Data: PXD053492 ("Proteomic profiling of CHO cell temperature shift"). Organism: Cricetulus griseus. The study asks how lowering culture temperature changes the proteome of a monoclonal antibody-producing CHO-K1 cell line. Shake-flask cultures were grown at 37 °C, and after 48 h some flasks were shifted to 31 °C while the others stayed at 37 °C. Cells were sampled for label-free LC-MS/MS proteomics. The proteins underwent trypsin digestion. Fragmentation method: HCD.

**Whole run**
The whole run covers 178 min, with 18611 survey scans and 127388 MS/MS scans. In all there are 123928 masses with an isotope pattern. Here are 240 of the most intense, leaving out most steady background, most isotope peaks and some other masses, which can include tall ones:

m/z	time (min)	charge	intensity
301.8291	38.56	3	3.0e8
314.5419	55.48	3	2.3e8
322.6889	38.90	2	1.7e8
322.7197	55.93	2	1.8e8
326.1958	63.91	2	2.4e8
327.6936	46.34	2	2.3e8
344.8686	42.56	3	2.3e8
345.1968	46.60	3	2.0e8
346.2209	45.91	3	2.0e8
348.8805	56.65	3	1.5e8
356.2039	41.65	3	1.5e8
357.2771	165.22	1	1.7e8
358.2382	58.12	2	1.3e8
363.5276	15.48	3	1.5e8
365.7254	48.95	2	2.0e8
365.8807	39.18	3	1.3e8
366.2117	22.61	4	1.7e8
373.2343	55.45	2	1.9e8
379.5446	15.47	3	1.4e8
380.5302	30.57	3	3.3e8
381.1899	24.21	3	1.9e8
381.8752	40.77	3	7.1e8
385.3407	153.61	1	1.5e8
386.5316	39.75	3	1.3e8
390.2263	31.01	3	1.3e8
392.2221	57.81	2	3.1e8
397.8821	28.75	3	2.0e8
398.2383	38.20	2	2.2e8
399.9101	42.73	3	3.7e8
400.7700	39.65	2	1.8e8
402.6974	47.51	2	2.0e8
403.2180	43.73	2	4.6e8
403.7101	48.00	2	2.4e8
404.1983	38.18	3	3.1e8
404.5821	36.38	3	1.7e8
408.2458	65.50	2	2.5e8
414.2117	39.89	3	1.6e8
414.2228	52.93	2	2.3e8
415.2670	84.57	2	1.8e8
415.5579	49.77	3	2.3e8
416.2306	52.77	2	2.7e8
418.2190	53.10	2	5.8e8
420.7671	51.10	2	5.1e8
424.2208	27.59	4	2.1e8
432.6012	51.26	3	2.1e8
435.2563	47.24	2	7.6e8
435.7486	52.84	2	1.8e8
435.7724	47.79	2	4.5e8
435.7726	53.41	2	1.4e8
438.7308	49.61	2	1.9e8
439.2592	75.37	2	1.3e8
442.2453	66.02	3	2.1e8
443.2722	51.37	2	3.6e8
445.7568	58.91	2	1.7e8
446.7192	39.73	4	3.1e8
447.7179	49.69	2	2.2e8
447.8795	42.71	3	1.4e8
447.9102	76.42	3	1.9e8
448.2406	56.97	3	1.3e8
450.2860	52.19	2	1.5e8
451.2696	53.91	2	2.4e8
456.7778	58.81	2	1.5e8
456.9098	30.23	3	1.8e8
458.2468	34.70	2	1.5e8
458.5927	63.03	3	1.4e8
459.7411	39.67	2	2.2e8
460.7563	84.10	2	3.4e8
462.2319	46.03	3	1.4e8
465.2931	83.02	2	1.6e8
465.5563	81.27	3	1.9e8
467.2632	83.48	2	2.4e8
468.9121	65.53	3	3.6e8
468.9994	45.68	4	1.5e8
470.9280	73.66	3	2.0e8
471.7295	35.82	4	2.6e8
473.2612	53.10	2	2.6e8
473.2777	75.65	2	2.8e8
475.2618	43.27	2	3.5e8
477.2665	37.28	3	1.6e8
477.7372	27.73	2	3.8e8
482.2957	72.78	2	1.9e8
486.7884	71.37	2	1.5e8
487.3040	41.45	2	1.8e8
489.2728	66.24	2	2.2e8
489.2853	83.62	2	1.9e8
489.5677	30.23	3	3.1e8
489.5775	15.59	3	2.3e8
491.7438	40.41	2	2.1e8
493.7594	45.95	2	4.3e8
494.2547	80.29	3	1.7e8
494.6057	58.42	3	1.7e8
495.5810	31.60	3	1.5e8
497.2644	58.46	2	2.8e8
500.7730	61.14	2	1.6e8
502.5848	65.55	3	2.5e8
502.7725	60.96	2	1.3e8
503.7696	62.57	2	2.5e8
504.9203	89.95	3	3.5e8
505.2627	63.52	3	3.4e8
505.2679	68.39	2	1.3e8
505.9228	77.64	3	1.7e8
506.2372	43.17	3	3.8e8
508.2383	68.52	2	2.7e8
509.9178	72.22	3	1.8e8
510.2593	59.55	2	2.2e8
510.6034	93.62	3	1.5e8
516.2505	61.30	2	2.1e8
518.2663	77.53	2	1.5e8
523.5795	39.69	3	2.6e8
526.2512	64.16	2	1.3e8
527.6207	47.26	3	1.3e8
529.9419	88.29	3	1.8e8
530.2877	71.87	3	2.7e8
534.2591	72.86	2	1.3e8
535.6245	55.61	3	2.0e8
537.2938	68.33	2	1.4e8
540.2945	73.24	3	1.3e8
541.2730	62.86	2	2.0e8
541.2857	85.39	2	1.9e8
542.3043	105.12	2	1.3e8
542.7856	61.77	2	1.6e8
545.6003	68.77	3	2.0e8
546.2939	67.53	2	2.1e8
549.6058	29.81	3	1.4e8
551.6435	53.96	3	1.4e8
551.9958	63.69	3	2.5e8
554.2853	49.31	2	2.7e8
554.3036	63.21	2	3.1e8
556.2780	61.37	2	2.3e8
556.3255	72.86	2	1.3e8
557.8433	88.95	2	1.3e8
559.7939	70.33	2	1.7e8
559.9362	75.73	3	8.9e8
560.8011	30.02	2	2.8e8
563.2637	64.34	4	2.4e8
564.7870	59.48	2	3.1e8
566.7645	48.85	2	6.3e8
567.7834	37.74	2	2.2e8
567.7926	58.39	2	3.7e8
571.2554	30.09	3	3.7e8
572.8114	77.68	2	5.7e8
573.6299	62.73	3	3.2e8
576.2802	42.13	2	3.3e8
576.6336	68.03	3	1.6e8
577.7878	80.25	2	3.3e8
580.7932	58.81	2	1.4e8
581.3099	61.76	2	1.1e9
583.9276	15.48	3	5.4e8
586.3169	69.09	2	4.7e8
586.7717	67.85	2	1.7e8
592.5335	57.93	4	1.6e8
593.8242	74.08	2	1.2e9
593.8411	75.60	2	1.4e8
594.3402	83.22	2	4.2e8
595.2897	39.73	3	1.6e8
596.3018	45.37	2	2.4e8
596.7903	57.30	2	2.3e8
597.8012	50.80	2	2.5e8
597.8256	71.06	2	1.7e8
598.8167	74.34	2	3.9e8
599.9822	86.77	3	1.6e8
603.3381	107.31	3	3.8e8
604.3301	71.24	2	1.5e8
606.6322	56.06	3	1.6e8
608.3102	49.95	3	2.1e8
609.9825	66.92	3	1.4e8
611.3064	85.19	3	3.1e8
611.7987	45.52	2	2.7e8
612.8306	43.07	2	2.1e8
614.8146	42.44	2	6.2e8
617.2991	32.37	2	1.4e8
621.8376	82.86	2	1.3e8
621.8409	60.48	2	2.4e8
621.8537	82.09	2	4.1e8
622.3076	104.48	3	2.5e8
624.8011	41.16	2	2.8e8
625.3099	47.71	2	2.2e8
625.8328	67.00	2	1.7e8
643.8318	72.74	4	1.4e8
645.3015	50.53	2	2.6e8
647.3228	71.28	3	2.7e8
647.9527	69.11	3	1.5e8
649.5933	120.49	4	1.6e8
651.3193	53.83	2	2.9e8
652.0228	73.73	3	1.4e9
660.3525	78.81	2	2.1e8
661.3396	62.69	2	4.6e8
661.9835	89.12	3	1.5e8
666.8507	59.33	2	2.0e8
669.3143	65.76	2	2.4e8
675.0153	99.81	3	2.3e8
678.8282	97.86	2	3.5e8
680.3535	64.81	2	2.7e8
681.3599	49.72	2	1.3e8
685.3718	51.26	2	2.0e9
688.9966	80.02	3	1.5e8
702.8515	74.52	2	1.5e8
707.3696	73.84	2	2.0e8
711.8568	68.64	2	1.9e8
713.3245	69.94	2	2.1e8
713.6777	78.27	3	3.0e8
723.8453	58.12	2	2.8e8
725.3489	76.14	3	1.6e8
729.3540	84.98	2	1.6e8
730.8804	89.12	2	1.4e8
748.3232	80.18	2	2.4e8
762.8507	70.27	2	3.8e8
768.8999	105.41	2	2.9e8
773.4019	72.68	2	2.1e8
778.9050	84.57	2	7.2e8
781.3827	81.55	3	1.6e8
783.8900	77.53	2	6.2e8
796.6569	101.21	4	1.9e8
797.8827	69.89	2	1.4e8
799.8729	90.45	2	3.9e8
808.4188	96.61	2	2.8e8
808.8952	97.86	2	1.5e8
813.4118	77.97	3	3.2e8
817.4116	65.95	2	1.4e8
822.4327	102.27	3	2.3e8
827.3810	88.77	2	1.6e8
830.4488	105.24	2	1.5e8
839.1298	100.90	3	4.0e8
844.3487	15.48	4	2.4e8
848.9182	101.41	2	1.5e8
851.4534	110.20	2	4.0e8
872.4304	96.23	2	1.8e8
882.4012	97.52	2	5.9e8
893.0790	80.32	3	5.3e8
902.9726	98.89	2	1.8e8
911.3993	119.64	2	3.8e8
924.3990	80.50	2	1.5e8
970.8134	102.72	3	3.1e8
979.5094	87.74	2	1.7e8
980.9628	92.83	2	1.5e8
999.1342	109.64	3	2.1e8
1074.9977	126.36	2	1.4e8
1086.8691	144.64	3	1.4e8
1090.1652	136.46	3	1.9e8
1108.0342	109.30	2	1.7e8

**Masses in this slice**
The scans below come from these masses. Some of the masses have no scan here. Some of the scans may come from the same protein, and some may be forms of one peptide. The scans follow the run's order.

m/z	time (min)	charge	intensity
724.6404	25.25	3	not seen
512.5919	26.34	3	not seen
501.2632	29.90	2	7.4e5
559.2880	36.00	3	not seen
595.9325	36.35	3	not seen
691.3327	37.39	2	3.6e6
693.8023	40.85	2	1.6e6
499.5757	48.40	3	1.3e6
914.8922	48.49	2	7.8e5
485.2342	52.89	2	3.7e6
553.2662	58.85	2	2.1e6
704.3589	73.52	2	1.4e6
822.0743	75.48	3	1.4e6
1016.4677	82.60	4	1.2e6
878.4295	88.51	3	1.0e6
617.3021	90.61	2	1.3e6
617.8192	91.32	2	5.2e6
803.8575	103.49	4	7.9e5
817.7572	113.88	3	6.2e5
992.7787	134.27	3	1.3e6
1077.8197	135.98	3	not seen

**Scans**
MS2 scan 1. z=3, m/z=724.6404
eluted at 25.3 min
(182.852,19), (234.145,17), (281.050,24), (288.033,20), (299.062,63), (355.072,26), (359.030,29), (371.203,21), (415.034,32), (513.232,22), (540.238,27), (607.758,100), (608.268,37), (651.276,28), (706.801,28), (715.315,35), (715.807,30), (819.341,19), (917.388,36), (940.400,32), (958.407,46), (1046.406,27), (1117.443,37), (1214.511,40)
Ions assigned:
y2	234.145
y3	371.203
y7	917.388
y8	1046.406
y9	1117.443
y10	1214.511
y10^2+	607.758
y11^2+	651.276
y12^2+	715.807
b5	513.232
b10	958.407
y12-H2O^2+	706.801
b10-H2O	940.400
Proposed peptide: APSQEGTAESPAEC[Carbamidomethyl]QEEHSK
Assignment confidence: 90%
Source protein: 182 kDa tankyrase-1-binding protein (Tnks1bp1, A0A9J7JM77)

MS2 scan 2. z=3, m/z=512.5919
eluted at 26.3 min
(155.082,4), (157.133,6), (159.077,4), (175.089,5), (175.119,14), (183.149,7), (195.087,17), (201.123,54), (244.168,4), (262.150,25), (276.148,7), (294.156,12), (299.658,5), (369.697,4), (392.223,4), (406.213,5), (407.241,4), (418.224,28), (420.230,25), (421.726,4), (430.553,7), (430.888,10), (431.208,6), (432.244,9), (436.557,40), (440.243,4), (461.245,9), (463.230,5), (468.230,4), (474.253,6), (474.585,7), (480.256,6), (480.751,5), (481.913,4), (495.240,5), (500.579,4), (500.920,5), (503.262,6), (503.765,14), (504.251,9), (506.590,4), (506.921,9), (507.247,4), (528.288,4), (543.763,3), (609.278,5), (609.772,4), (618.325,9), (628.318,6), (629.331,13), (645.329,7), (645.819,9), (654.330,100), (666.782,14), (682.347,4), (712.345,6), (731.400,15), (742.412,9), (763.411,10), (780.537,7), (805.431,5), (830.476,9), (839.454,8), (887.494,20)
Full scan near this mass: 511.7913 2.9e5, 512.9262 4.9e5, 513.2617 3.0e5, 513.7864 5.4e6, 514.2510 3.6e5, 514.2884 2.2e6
Ions assigned:
y1	175.119
y4	461.245
y5^2+	299.658
y7	712.345
y8^2+	406.213
y13^2+	654.330
y13^3+	436.557
y14^3+	474.253
b13^2+	645.819
y13-H2O^2+	645.329
a2	201.123
precursor-H2O^3+	506.590
precursor-NH3^3+	506.921
y14^3+ 13C	474.585
Proposed peptide: DLPGRGEVGGHSQAR
Assignment confidence: 98%
Source protein: 182 kDa tankyrase-1-binding protein (Tnks1bp1, A0A9J7JM77)

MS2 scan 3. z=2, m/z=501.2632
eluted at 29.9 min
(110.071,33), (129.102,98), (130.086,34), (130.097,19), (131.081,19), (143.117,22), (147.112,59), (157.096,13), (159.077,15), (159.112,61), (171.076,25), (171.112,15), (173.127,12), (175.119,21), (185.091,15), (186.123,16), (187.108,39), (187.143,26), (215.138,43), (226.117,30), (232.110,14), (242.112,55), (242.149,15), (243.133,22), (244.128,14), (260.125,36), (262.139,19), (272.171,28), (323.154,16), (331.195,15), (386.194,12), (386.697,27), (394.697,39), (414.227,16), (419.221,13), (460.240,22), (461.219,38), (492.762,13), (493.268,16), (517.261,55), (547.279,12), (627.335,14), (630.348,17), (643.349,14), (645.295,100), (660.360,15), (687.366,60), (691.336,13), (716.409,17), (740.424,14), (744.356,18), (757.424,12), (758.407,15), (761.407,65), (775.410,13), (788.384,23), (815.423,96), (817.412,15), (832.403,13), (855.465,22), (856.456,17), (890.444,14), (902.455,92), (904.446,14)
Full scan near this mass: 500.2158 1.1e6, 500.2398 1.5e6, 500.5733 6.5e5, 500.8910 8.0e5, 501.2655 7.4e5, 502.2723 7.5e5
Ions assigned:
y1	147.112
y4	460.240
y5	517.261
y6	630.348
y7	687.366
y8	758.407
y9	815.423
y10	902.455
b2	187.108
b3	244.128
y1-H2O	129.102
y1-NH3	130.086
b3-H2O	226.117
a2	159.112
GPS internal	242.112
AGL internal	242.149
Proposed peptide: VSGAGLGPSEK
Assignment confidence: 99%
Source protein: 182 kDa tankyrase-1-binding protein (Tnks1bp1, A0A9J7JM77)

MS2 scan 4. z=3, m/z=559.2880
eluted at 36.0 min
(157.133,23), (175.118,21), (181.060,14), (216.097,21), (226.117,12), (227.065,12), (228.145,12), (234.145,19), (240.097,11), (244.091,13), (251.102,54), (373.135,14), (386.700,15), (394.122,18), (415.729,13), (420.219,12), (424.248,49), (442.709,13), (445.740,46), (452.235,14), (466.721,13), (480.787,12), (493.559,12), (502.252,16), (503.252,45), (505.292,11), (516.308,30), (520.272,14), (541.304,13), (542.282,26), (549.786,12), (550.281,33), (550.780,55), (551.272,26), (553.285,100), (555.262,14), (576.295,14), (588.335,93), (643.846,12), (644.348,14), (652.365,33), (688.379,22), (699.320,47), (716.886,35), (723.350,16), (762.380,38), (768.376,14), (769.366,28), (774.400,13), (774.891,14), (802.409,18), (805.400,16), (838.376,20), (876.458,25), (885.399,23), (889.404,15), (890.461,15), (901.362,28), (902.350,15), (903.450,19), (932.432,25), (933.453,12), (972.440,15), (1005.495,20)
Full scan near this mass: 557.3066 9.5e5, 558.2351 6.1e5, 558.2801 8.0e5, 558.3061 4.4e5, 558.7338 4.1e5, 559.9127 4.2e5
Ions assigned:
y1	175.118
y7^2+	424.248
y8^2+	480.787
y9^2+	516.308
y11^2+	588.335
y12^2+	652.365
y13^2+	716.886
y14^2+	774.400
b2	244.091
b3	373.135
y12-NH3^2+	643.846
b2-NH3	227.065
a2	216.097
precursor-H2O^3+	553.285
y12-NH3^2+ 13C	644.348
Proposed peptide: QDEQGSALPPQRPPR
Assignment confidence: 99%
Source protein: 182 kDa tankyrase-1-binding protein (Tnks1bp1, A0A9J7JM77)

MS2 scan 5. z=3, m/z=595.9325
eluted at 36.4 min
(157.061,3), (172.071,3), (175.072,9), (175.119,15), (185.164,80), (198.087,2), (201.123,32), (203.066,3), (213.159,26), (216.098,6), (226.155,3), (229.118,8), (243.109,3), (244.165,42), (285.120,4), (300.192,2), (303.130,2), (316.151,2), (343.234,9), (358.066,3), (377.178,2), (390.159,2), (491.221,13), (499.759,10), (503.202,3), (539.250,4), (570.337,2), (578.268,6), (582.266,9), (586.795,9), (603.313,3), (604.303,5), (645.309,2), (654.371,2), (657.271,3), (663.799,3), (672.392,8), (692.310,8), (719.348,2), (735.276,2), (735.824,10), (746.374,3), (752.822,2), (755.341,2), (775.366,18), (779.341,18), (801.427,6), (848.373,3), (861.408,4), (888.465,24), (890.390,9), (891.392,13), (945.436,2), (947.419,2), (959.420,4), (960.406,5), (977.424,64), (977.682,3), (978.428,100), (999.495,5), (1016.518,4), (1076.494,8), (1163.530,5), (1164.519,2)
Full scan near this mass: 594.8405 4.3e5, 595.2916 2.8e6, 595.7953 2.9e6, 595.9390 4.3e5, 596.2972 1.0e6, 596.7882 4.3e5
Ions assigned:
y1	175.119
y6	746.374
y7	861.408
y9	1076.494
y10	1163.530
y10^2+	582.266
y11^2+	663.799
y12^2+	692.310
y13^2+	735.824
y14^2+	779.341
b2	229.118
b3	316.151
a2	201.123
Proposed peptide: DLSSGYSSQDAEKQDR
Assignment confidence: 99%
Source protein: 182 kDa tankyrase-1-binding protein (Tnks1bp1, A0A9J7JM77)
Probable co-eluting peptide: SSQSESEIVPK/2 at m/z 595.80, with b2 175.072, y2 244.165, b3 303.130, y3 343.234, b4 390.159, y6 672.392, b7 735.276, y8 888.465, y9 1016.518

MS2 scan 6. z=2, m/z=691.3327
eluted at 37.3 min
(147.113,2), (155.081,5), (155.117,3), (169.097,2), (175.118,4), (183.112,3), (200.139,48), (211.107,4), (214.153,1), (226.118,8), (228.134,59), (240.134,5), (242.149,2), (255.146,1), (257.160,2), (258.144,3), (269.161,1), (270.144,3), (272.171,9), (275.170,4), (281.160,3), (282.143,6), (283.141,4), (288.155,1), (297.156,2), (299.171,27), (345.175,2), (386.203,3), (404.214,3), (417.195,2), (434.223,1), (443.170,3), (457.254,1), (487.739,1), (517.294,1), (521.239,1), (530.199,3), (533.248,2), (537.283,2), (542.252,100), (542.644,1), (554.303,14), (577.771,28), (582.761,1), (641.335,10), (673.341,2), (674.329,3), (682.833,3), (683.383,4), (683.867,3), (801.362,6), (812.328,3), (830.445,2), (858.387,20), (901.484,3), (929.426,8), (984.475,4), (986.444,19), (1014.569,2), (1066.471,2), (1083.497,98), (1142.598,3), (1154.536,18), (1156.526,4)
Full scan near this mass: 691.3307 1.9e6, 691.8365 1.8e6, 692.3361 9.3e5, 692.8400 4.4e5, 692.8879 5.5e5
Ions assigned:
y1	175.118
y2	272.171
y4	457.254
y5	554.303
y6	641.335
y7	801.362
y8	858.387
y9	929.426
y10	986.444
y11	1083.497
y11^2+	542.252
y12	1154.536
y12^2+	577.771
b2	228.134
b3	299.171
y2-NH3	255.146
y11-NH3	1066.471
y11-H2O^2+	533.248
b2-NH3	211.107
b3-H2O	281.160
b3-NH3	282.143
a2	200.139
PG internal	155.081
AP internal	169.097
QP internal	226.118
PGQ internal	283.141
APGA internal	297.156
PGAGC[Carbamidomethyl] internal	443.170
PGAGC[Carbamidomethyl]S internal	530.199
Proposed peptide: NIAPGAGC[Carbamidomethyl]SPGQPR
Assignment confidence: 99%
Source protein: 182 kDa tankyrase-1-binding protein (Tnks1bp1, A0A9J7JM77)

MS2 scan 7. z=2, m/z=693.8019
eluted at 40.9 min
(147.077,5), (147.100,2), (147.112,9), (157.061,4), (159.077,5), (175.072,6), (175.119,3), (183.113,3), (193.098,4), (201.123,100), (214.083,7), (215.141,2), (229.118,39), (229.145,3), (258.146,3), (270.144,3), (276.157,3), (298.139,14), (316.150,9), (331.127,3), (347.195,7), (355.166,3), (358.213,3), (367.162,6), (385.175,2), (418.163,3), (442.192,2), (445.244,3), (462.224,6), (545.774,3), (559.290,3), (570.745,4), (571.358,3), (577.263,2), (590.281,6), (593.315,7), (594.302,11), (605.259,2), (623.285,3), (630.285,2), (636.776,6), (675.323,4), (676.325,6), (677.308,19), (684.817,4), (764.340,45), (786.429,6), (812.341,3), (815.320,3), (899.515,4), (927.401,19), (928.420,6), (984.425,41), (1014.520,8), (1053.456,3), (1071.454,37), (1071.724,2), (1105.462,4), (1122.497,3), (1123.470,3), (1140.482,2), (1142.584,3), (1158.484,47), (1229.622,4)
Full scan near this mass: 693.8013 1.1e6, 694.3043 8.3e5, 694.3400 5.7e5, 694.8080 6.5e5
Relative to scan 5, this peptide measures about 399.19 Da lighter. Shared peaks include that scan's b2 and b3. Shifted by that mass: that scan's y6 to 347.195 (y3 here), y7 to 462.224 (y4 here), y9 to 677.308 (y6 here), y10 to 764.340 (y7 here).
Ions assigned:
y1	147.112
y2	276.157
y3	347.195
y4	462.224
y5	590.281
y6	677.308
y7	764.340
y8	927.401
y9	984.425
y10	1071.454
y11	1158.484
b2	229.118
b3	316.150
y2-H2O	258.146
y10-H2O	1053.456
y11-H2O	1140.482
y11-H2O^2+	570.745
b3-H2O	298.139
b4-H2O	385.175
b5-H2O	442.192
b6-H2O	605.259
a2	201.123
SS-CO internal	147.077
SS-H2O internal	157.061
SS internal	175.072
Proposed peptide: DLSSGYSSQDAEK
Assignment confidence: 99%
Source protein: 182 kDa tankyrase-1-binding protein (Tnks1bp1, A0A9J7JM77)

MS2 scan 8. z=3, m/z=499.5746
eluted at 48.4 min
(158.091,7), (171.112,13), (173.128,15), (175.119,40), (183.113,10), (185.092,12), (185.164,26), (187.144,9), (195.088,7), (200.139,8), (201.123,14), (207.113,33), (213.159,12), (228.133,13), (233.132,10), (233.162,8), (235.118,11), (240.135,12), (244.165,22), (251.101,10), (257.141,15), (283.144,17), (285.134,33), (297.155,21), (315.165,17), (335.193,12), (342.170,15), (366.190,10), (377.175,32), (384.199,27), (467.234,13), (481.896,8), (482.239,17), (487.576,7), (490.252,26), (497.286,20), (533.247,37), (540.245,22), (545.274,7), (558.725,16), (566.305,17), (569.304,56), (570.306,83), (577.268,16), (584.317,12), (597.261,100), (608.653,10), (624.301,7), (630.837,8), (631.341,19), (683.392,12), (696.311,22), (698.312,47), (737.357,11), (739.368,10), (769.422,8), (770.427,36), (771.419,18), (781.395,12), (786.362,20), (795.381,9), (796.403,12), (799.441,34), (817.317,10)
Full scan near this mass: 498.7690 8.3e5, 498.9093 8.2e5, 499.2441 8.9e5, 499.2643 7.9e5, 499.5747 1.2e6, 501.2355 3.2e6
Ions assigned:
y1	175.119
y3	377.175
y4	540.245
y5	597.261
y6	698.312
b2	285.134
b3	384.199
b4	497.286
b5	584.317
y1-NH3	158.091
b3-H2O	366.190
b5-H2O	566.305
b7-H2O	781.395
a2	257.141
ISN-H2O internal	297.155
ISN internal	315.165
Proposed peptide: HFVISNTTGYSDR
Assignment confidence: 99%
Source protein: Protein farnesyltransferase/geranylgeranyltransferase type-1 subunit alpha (Fnta, A0A8C2MAW8)

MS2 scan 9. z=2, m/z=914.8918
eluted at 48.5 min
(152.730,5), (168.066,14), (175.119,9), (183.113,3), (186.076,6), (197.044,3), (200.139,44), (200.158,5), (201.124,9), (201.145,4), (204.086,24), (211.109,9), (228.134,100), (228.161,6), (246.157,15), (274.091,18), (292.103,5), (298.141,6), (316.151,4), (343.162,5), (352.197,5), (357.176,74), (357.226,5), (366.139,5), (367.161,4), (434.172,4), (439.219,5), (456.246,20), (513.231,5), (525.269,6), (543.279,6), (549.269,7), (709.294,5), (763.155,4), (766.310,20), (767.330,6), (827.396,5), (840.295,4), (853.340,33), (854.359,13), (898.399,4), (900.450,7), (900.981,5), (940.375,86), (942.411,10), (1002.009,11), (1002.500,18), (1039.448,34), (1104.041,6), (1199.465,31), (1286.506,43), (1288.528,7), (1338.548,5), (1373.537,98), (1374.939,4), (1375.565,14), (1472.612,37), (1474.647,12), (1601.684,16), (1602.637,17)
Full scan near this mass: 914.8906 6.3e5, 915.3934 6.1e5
Ions assigned:
y1	175.119
y2	246.157
y5	549.269
y6	709.294
y7	766.310
y8	853.340
y9	940.375
y10	1039.448
y11	1199.465
y12	1286.506
y13	1373.537
y14	1472.612
y15	1601.684
b2	228.134
b3	357.176
b4	456.246
b5	543.279
b2-NH3	211.109
b4-NH3	439.219
b5-H2O	525.269
a2	200.139
EVS-H2O internal	298.141
EVS internal	316.151
VSSC[Carbamidomethyl] internal	434.172
Proposed peptide: NLEVSSC[Carbamidomethyl]VSSGC[Carbamidomethyl]SSEAR
Assignment confidence: 99%
Source protein: 182 kDa tankyrase-1-binding protein (Tnks1bp1, A0A9J7JM77)

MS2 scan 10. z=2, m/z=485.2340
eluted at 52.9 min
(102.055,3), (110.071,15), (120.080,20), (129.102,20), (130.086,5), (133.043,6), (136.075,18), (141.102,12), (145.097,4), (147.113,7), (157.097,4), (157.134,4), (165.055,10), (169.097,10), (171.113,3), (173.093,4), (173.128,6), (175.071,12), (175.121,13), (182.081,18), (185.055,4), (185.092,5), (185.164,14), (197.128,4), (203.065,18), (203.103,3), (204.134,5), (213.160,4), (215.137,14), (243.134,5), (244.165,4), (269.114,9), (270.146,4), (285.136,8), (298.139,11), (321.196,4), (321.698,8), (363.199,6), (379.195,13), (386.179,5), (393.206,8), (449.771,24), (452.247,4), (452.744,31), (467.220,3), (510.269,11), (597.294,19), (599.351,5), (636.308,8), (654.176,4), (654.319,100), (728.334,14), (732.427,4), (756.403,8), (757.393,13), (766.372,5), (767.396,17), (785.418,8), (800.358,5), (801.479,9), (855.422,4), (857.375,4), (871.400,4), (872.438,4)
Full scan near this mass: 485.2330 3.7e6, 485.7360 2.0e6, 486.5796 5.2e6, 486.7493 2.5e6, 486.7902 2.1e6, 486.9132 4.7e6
Ions assigned:
y1	175.121
y3	363.199
y4	510.269
y5	597.294
y6	654.319
y7	767.396
b2	203.065
y6-H2O	636.308
b2-H2O	185.055
b3-H2O	298.139
a2	175.071
imm(F)	120.080
Proposed peptide: DSLGSFSTR
Assignment confidence: 99%
Source protein: 182 kDa tankyrase-1-binding protein (Tnks1bp1, A0A9J7JM77)

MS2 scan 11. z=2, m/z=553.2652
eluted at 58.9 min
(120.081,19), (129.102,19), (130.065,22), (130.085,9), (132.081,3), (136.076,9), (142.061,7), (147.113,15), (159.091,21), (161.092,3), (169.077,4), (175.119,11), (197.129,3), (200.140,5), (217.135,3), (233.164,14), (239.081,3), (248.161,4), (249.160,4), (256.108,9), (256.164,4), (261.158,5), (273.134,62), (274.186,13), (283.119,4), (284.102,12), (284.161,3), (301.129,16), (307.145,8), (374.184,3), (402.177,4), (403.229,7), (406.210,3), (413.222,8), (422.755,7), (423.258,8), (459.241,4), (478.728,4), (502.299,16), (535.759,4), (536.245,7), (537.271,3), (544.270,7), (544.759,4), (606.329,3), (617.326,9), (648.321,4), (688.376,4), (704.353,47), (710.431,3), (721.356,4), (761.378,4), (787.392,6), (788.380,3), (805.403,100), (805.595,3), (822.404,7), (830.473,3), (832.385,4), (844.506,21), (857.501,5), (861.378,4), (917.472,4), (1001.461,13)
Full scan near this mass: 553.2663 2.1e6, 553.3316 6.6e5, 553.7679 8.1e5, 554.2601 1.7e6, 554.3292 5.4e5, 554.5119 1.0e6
Ions assigned:
y1	175.119
y2	274.186
y3	403.229
y4	502.299
y5	617.326
y6	704.353
y7	805.403
b2	301.129
b3	402.177
y7-H2O	787.392
y7-NH3	788.380
b2-H2O	283.119
b2-NH3	284.102
a2	273.134
a3	374.184
imm(W)	159.091
Proposed peptide: NWTSDVEVR
Assignment confidence: 99%
Source protein: 182 kDa tankyrase-1-binding protein (Tnks1bp1, A0A9J7JM77)

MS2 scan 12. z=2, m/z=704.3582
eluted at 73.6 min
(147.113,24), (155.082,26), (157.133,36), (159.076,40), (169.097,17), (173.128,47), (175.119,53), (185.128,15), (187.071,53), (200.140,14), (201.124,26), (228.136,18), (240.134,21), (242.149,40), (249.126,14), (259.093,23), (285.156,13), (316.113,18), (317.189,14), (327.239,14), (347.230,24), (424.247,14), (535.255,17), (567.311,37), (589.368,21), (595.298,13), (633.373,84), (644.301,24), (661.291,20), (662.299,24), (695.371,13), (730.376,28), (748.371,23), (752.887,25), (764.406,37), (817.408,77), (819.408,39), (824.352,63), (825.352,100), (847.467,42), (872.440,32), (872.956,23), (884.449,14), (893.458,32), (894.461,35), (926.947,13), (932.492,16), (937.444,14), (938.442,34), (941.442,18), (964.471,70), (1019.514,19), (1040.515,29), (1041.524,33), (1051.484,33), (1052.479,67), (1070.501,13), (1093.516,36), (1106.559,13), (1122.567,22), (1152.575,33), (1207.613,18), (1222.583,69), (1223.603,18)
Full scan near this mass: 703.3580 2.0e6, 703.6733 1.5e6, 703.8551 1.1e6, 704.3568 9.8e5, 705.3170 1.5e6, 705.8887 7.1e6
Ions assigned:
y1	147.113
y7	748.371
y8	819.408
y9	932.492
y10	1019.514
y11	1106.559
y12	1207.613
b2	201.124
y2-H2O	200.140
y12-H2O^2+	595.298
a2	173.128
precursor-H2O^2+	695.371
Proposed peptide: SLTSSLAMNGDLAK
Assignment confidence: 90%
Source protein: 182 kDa tankyrase-1-binding protein (Tnks1bp1, A0A9J7JM77)
Probable co-eluting peptide: EKDRDPEAQFEMPYVVR/3 at m/z 703.67, with y1 175.119, y5 633.373, b5 644.301, y7 893.458, b8 941.442

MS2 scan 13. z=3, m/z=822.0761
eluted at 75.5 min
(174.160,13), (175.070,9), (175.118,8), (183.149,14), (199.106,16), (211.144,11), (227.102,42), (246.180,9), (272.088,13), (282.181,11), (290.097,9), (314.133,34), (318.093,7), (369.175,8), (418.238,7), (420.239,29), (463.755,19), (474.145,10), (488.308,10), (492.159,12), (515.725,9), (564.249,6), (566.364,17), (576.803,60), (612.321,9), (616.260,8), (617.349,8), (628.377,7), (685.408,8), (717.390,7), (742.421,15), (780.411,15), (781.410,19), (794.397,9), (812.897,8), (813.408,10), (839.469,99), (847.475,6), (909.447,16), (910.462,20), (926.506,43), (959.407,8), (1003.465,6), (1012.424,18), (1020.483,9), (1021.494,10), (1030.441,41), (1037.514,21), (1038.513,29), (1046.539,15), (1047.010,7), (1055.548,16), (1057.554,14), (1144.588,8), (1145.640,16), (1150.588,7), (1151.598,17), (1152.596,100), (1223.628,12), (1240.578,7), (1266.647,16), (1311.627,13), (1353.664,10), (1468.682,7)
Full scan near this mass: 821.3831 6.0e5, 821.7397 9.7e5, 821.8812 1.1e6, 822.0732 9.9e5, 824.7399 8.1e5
Ions assigned:
y1	175.118
y4	418.238
y6	628.377
y7	685.408
y8	742.421
y9	839.469
y9^2+	420.239
y10	926.506
y10^2+	463.755
y11	1055.548
y12	1152.596
y12^2+	576.803
y13	1223.628
y13^2+	612.321
y15^2+	717.390
y17^2+	781.410
b10	959.407
b11	1030.441
b13	1240.578
b14	1311.627
y11-NH3	1038.513
b11-H2O	1012.424
PL-CO internal	183.149
PE-CO internal	199.106
PL internal	211.144
PE internal	227.102
APL internal	282.181
PES internal	314.133
Proposed peptide: EEGVSQQGSGAPLAPESPGGPISGVR as its M+1 isotope
Assignment confidence: 99%
Source protein: 182 kDa tankyrase-1-binding protein (Tnks1bp1, A0A9J7JM77)

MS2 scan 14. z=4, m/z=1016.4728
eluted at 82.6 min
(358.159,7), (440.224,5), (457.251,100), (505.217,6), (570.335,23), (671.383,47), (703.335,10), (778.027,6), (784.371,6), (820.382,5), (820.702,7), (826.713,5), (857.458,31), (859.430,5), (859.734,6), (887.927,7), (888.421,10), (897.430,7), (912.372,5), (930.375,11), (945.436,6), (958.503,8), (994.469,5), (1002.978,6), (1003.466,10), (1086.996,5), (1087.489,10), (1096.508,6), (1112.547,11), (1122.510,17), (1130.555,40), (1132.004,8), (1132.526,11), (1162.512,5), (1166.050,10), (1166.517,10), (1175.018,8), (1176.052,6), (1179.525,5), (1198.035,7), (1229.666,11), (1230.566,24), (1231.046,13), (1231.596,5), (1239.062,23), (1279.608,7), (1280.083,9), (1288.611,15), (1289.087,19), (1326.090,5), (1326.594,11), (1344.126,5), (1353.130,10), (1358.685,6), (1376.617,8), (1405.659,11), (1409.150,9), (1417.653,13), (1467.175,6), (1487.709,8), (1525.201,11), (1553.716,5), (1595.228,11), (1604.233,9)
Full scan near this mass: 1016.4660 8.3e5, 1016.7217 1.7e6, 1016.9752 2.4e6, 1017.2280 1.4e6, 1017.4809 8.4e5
Ions assigned:
y5	457.251
y6	570.335
y7	671.383
y8	857.458
y9	958.503
y11	1130.555
y13	1358.685
y14	1487.709
y21^2+	1087.489
y36^3+	1279.608
b8	930.375
b14^2+	784.371
b17^2+	945.436
b18^2+	1002.978
b22^2+	1175.018
b23^2+	1239.062
b24^2+	1288.611
b25^2+	1353.130
b26^2+	1417.653
b27^2+	1467.175
y5-NH3	440.224
y11-H2O	1112.547
b8-H2O	912.372
b9-H2O^2+	505.217
b10-H2O	1122.510
b16-H2O^2+	887.927
b16-NH3^2+	888.421
b18-NH3^2+	994.469
b20-H2O^2+	1086.996
b22-H2O^2+	1166.050
b22-NH3^2+	1166.517
b23-NH3^2+	1230.566
b24-NH3^2+	1280.083
b25-H2O^2+	1344.126
b26-NH3^2+	1409.150
b30-NH3^2+	1595.228
VEE internal	358.159
Proposed peptide: EPEESSRDPLPSSRPQPDGEASQVEEVDGTWTLPGGAR
Assignment confidence: 90%
Source protein: 182 kDa tankyrase-1-binding protein (Tnks1bp1, A0A9J7JM77)

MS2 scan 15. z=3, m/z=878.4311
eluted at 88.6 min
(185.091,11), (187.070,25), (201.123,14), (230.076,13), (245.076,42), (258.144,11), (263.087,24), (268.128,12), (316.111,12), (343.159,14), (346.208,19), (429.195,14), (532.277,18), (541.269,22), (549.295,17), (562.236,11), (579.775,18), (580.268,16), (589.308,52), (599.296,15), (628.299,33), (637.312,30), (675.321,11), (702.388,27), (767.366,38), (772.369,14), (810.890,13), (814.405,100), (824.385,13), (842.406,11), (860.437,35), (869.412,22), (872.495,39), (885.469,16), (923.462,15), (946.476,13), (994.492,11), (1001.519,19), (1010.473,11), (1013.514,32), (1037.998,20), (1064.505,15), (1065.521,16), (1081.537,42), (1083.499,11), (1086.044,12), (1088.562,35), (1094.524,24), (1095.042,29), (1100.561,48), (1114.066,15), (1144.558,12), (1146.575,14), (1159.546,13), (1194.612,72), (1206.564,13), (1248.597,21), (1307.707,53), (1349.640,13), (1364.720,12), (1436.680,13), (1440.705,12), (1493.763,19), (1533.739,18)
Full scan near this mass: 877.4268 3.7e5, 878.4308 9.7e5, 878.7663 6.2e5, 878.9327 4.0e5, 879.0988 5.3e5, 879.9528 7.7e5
Ions assigned:
y3	346.208
y5	589.308
y6	702.388
y8	872.495
y10	1088.562
y11	1248.597
y12	1349.640
y12^2+	675.321
y13	1436.680
y14	1533.739
y14^2+	767.366
y15^2+	810.890
b8	772.369
b9	885.469
b10	1013.514
b11	1100.561
b22^2+	1144.558
y2-NH3	258.144
Proposed peptide: AAGSELKDIQSPSTC[Carbamidomethyl]SEGLLGWAQK
Assignment confidence: 99%
Source protein: 182 kDa tankyrase-1-binding protein (Tnks1bp1, A0A9J7JM77)

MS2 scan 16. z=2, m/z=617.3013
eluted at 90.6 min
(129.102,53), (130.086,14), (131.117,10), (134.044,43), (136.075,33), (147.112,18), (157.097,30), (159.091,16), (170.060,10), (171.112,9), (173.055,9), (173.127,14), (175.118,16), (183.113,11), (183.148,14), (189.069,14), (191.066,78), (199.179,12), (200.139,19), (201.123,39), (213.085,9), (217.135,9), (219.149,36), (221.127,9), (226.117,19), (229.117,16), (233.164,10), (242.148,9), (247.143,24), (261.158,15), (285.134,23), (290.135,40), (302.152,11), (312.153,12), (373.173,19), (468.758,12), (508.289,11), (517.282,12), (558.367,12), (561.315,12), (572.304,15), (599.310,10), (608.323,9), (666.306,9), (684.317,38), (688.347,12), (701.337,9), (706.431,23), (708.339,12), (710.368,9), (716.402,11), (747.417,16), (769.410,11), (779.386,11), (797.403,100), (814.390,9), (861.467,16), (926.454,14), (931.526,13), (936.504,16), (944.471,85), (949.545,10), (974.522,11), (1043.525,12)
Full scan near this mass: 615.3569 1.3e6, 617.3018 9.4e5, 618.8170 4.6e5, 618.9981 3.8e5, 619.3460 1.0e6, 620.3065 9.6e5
Ions assigned:
y1	134.044
y2	191.066
y3	290.135
b3	373.173
b6	684.317
b7	797.403
b8	944.471
y2-H2O	173.055
b2-H2O	226.117
b6-H2O	666.306
b7-H2O	779.386
b8-H2O	926.454
a7	769.410
PDV internal	312.153
PDVLF internal	572.304
Proposed peptide: DKEPDVLFVGD
Assignment confidence: 98%
Source protein: Platelet-activating factor acetylhydrolase IB subunit alpha2 (LOC100774126, A0A8C2MHK1)

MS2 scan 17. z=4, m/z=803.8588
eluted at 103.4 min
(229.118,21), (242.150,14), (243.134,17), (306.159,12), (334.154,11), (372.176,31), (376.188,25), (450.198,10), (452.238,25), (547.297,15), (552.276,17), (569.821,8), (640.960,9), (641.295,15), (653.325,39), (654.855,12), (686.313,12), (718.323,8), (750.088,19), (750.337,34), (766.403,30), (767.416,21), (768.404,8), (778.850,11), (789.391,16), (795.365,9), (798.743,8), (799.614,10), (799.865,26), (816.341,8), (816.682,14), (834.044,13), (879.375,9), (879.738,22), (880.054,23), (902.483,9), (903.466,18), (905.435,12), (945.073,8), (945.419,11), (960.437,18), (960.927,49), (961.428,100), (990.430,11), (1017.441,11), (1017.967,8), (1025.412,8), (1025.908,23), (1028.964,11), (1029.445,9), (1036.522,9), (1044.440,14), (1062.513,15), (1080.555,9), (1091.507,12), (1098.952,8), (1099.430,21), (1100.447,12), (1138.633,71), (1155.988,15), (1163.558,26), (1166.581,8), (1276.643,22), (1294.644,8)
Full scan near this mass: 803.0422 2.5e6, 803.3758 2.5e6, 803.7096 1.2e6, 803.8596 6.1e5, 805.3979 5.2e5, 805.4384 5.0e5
Ions assigned:
y6	552.276
y7	653.325
y8	766.403
y9	903.466
y9^2+	452.238
y26^3+	961.428
b11	1044.440
b19^2+	1025.412
b20^2+	1098.952
b22^3+	816.341
precursor-NH3^4+	799.614
GAI internal	242.150
DFL internal	376.188
precursor-NH3^4+ 13C	799.865
b22^3+ 13C	816.682
Proposed peptide: TDGGFVHSDGAISC[Carbamidomethyl]HDMFDFLHLTGGGYAK
Assignment confidence: 90%
Source protein: Platelet-activating factor acetylhydrolase IB subunit alpha2 (LOC100774126, A0A8C2MHK1)

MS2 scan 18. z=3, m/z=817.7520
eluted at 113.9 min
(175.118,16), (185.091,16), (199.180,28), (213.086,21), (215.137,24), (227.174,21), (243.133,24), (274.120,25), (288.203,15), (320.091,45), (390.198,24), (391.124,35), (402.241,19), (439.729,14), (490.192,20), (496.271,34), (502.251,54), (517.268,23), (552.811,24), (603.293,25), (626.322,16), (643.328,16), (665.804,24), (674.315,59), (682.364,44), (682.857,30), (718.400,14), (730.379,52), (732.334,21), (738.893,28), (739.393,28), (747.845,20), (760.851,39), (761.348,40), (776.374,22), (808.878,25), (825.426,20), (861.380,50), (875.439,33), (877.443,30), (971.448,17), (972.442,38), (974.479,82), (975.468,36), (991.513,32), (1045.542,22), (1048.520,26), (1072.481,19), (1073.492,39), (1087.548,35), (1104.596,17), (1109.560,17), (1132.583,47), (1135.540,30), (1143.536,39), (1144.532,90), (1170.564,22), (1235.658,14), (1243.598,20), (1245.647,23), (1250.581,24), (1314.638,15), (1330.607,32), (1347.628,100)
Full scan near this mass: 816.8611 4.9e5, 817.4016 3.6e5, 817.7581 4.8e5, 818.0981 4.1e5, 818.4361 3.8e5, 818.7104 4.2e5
Ions assigned:
y4	502.251
y5	603.293
y6	732.334
y7	861.380
y8	974.479
y9	1087.548
y11	1347.628
y11^2+	674.315
b2	274.120
b7^2+	439.729
b8^2+	496.271
b9^2+	552.811
b10	1235.658
b11^2+	682.857
b12^2+	739.393
y11-NH3	1330.607
y11-NH3^2+	665.804
b12-H2O^2+	730.379
Proposed peptide: IC[Carbamidomethyl]KPLHELIMQ[Deamidated]LLEETPEEK
Assignment confidence: 98%
Source protein: Platelet-activating factor acetylhydrolase IB subunit alpha2 (LOC100774126, A0A8C2MHK1)

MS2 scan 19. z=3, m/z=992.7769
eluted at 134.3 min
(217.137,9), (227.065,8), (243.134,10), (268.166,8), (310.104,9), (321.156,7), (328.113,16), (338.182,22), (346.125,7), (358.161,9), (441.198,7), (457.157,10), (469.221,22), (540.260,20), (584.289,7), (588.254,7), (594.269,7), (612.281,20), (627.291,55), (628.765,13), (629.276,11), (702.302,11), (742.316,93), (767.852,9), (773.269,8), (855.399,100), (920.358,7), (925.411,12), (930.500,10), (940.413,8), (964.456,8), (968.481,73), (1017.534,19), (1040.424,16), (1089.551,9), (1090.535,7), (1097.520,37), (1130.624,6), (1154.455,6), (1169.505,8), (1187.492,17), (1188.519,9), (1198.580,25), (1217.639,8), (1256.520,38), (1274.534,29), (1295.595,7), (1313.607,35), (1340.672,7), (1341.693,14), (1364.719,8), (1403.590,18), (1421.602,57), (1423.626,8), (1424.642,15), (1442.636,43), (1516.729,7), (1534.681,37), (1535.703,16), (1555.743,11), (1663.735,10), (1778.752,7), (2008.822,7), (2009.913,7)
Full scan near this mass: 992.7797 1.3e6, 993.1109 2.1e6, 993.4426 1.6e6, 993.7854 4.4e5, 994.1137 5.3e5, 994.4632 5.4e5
Ions assigned:
y2	338.182
y3	469.221
y4	540.260
y5	627.291
y6	742.316
y7	855.399
y8	968.481
y9	1097.520
y10	1198.580
y11	1313.607
y12	1442.636
y13	1555.743
b3	268.166
b6	612.281
b9	925.411
b10	1040.424
b11	1187.492
b12	1274.534
b13	1421.602
b14	1534.681
b15	1663.735
b16	1778.752
b18	2008.822
y2-NH3	321.156
y11-H2O	1295.595
y12-H2O	1424.642
b6-H2O	594.269
b11-H2O	1169.505
b12-H2O	1256.520
b13-H2O	1403.590
a6	584.289
IE internal	243.134
EDT-H2O internal	328.113
EDT internal	346.125
IED internal	358.161
Proposed peptide: GPLPSC[Carbamidomethyl]PSEDFSFIEDTEILDSAMYR
Assignment confidence: 99%
Source protein: 182 kDa tankyrase-1-binding protein (Tnks1bp1, A0A9J7JM77)

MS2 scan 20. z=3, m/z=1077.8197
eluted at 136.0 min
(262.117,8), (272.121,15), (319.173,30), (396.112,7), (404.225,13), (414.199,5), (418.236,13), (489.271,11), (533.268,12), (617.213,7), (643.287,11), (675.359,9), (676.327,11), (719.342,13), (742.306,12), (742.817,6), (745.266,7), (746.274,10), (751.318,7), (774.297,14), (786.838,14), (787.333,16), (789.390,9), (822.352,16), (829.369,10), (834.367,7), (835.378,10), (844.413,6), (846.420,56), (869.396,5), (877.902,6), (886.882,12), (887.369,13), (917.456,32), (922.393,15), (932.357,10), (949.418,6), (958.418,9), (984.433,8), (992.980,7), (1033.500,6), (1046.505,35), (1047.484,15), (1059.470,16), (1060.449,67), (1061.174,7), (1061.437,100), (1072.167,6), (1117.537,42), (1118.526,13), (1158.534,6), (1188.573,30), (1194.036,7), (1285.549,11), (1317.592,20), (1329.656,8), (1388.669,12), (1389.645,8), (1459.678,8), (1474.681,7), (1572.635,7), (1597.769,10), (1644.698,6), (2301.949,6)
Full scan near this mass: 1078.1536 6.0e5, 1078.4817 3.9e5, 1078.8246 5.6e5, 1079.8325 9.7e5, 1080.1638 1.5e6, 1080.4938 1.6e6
Ions assigned:
y3	319.173
y4	418.236
y5	489.271
y6	675.359
y7	789.390
y8	846.420
y9	917.456
y10	1046.505
y11	1117.537
y12	1188.573
y13	1317.592
y14	1388.669
y15	1459.678
b3	396.112
b7	774.297
b9	984.433
b12	1285.549
b7-H3PO4	676.327
b15-H3PO4	1474.681
EAA internal	272.121
Proposed peptide: LDS[Phospho]PPPSPITEASEAAEAAEAAEAGNWAVSGR
Assignment confidence: 80%
Other possibilities: LDSPPPS[Phospho]PITEASEAAEAAEAAEAGNWAVSGR - 5%
Source protein: 182 kDa tankyrase-1-binding protein (Tnks1bp1, A0A9J7JM77)

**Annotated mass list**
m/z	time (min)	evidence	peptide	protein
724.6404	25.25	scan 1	APSQEGTAESPAEC[Carbamidomethyl]QEEHSK	Tnks1bp1
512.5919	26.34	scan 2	DLPGRGEVGGHSQAR	Tnks1bp1
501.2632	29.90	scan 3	VSGAGLGPSEK	Tnks1bp1
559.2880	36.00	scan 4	QDEQGSALPPQRPPR	Tnks1bp1
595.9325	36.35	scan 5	DLSSGYSSQDAEKQDR	Tnks1bp1
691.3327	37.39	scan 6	NIAPGAGC[Carbamidomethyl]SPGQPR	Tnks1bp1
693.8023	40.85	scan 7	DLSSGYSSQDAEK	Tnks1bp1
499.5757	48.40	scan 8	HFVISNTTGYSDR	Fnta
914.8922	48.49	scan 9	NLEVSSC[Carbamidomethyl]VSSGC[Carbamidomethyl]SSEAR	Tnks1bp1
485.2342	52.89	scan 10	DSLGSFSTR	Tnks1bp1
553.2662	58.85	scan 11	NWTSDVEVR	Tnks1bp1
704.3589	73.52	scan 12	SLTSSLAMNGDLAK	Tnks1bp1
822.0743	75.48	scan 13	EEGVSQQGSGAPLAPESPGGPISGVR as its M+1 isotope	Tnks1bp1
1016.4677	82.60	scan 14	EPEESSRDPLPSSRPQPDGEASQVEEVDGTWTLPGGAR	Tnks1bp1
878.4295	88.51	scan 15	AAGSELKDIQSPSTC[Carbamidomethyl]SEGLLGWAQK	Tnks1bp1
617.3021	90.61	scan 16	DKEPDVLFVGD	Platelet-activating factor acetylhydrolase IB subunit alpha2 (A0A8C2MHK1)
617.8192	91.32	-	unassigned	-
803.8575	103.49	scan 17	TDGGFVHSDGAISC[Carbamidomethyl]HDMFDFLHLTGGGYAK	Platelet-activating factor acetylhydrolase IB subunit alpha2 (A0A8C2MHK1)
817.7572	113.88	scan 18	IC[Carbamidomethyl]KPLHELIMQ[Deamidated]LLEETPEEK	Platelet-activating factor acetylhydrolase IB subunit alpha2 (A0A8C2MHK1)
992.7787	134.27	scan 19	GPLPSC[Carbamidomethyl]PSEDFSFIEDTEILDSAMYR	Tnks1bp1
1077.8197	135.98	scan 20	LDS[Phospho]PPPSPITEASEAAEAAEAAEAGNWAVSGR (site uncertain)	Tnks1bp1

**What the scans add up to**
- Scans 1, 2, 3, 4, 5, 6, 7, 9, 10, 11, 12, 13, 14, 15, 19 and 20: 16 peptides of 182 kDa tankyrase-1-binding protein (Tnks1bp1, A0A9J7JM77). These scans cover residues 213-232, 238-251, 481-538, 693-717, 855-863, 888-903, 1106-1116, 1143-1159, 1200-1208, 1211-1225, 1263-1276 and 1466-1544 of its 1701 residues.
- Scans 16, 17 and 18: 3 peptides of Platelet-activating factor acetylhydrolase IB subunit alpha2 (LOC100774126, A0A8C2MHK1). These scans cover residues 37-47 and 175-224 of its 229 residues.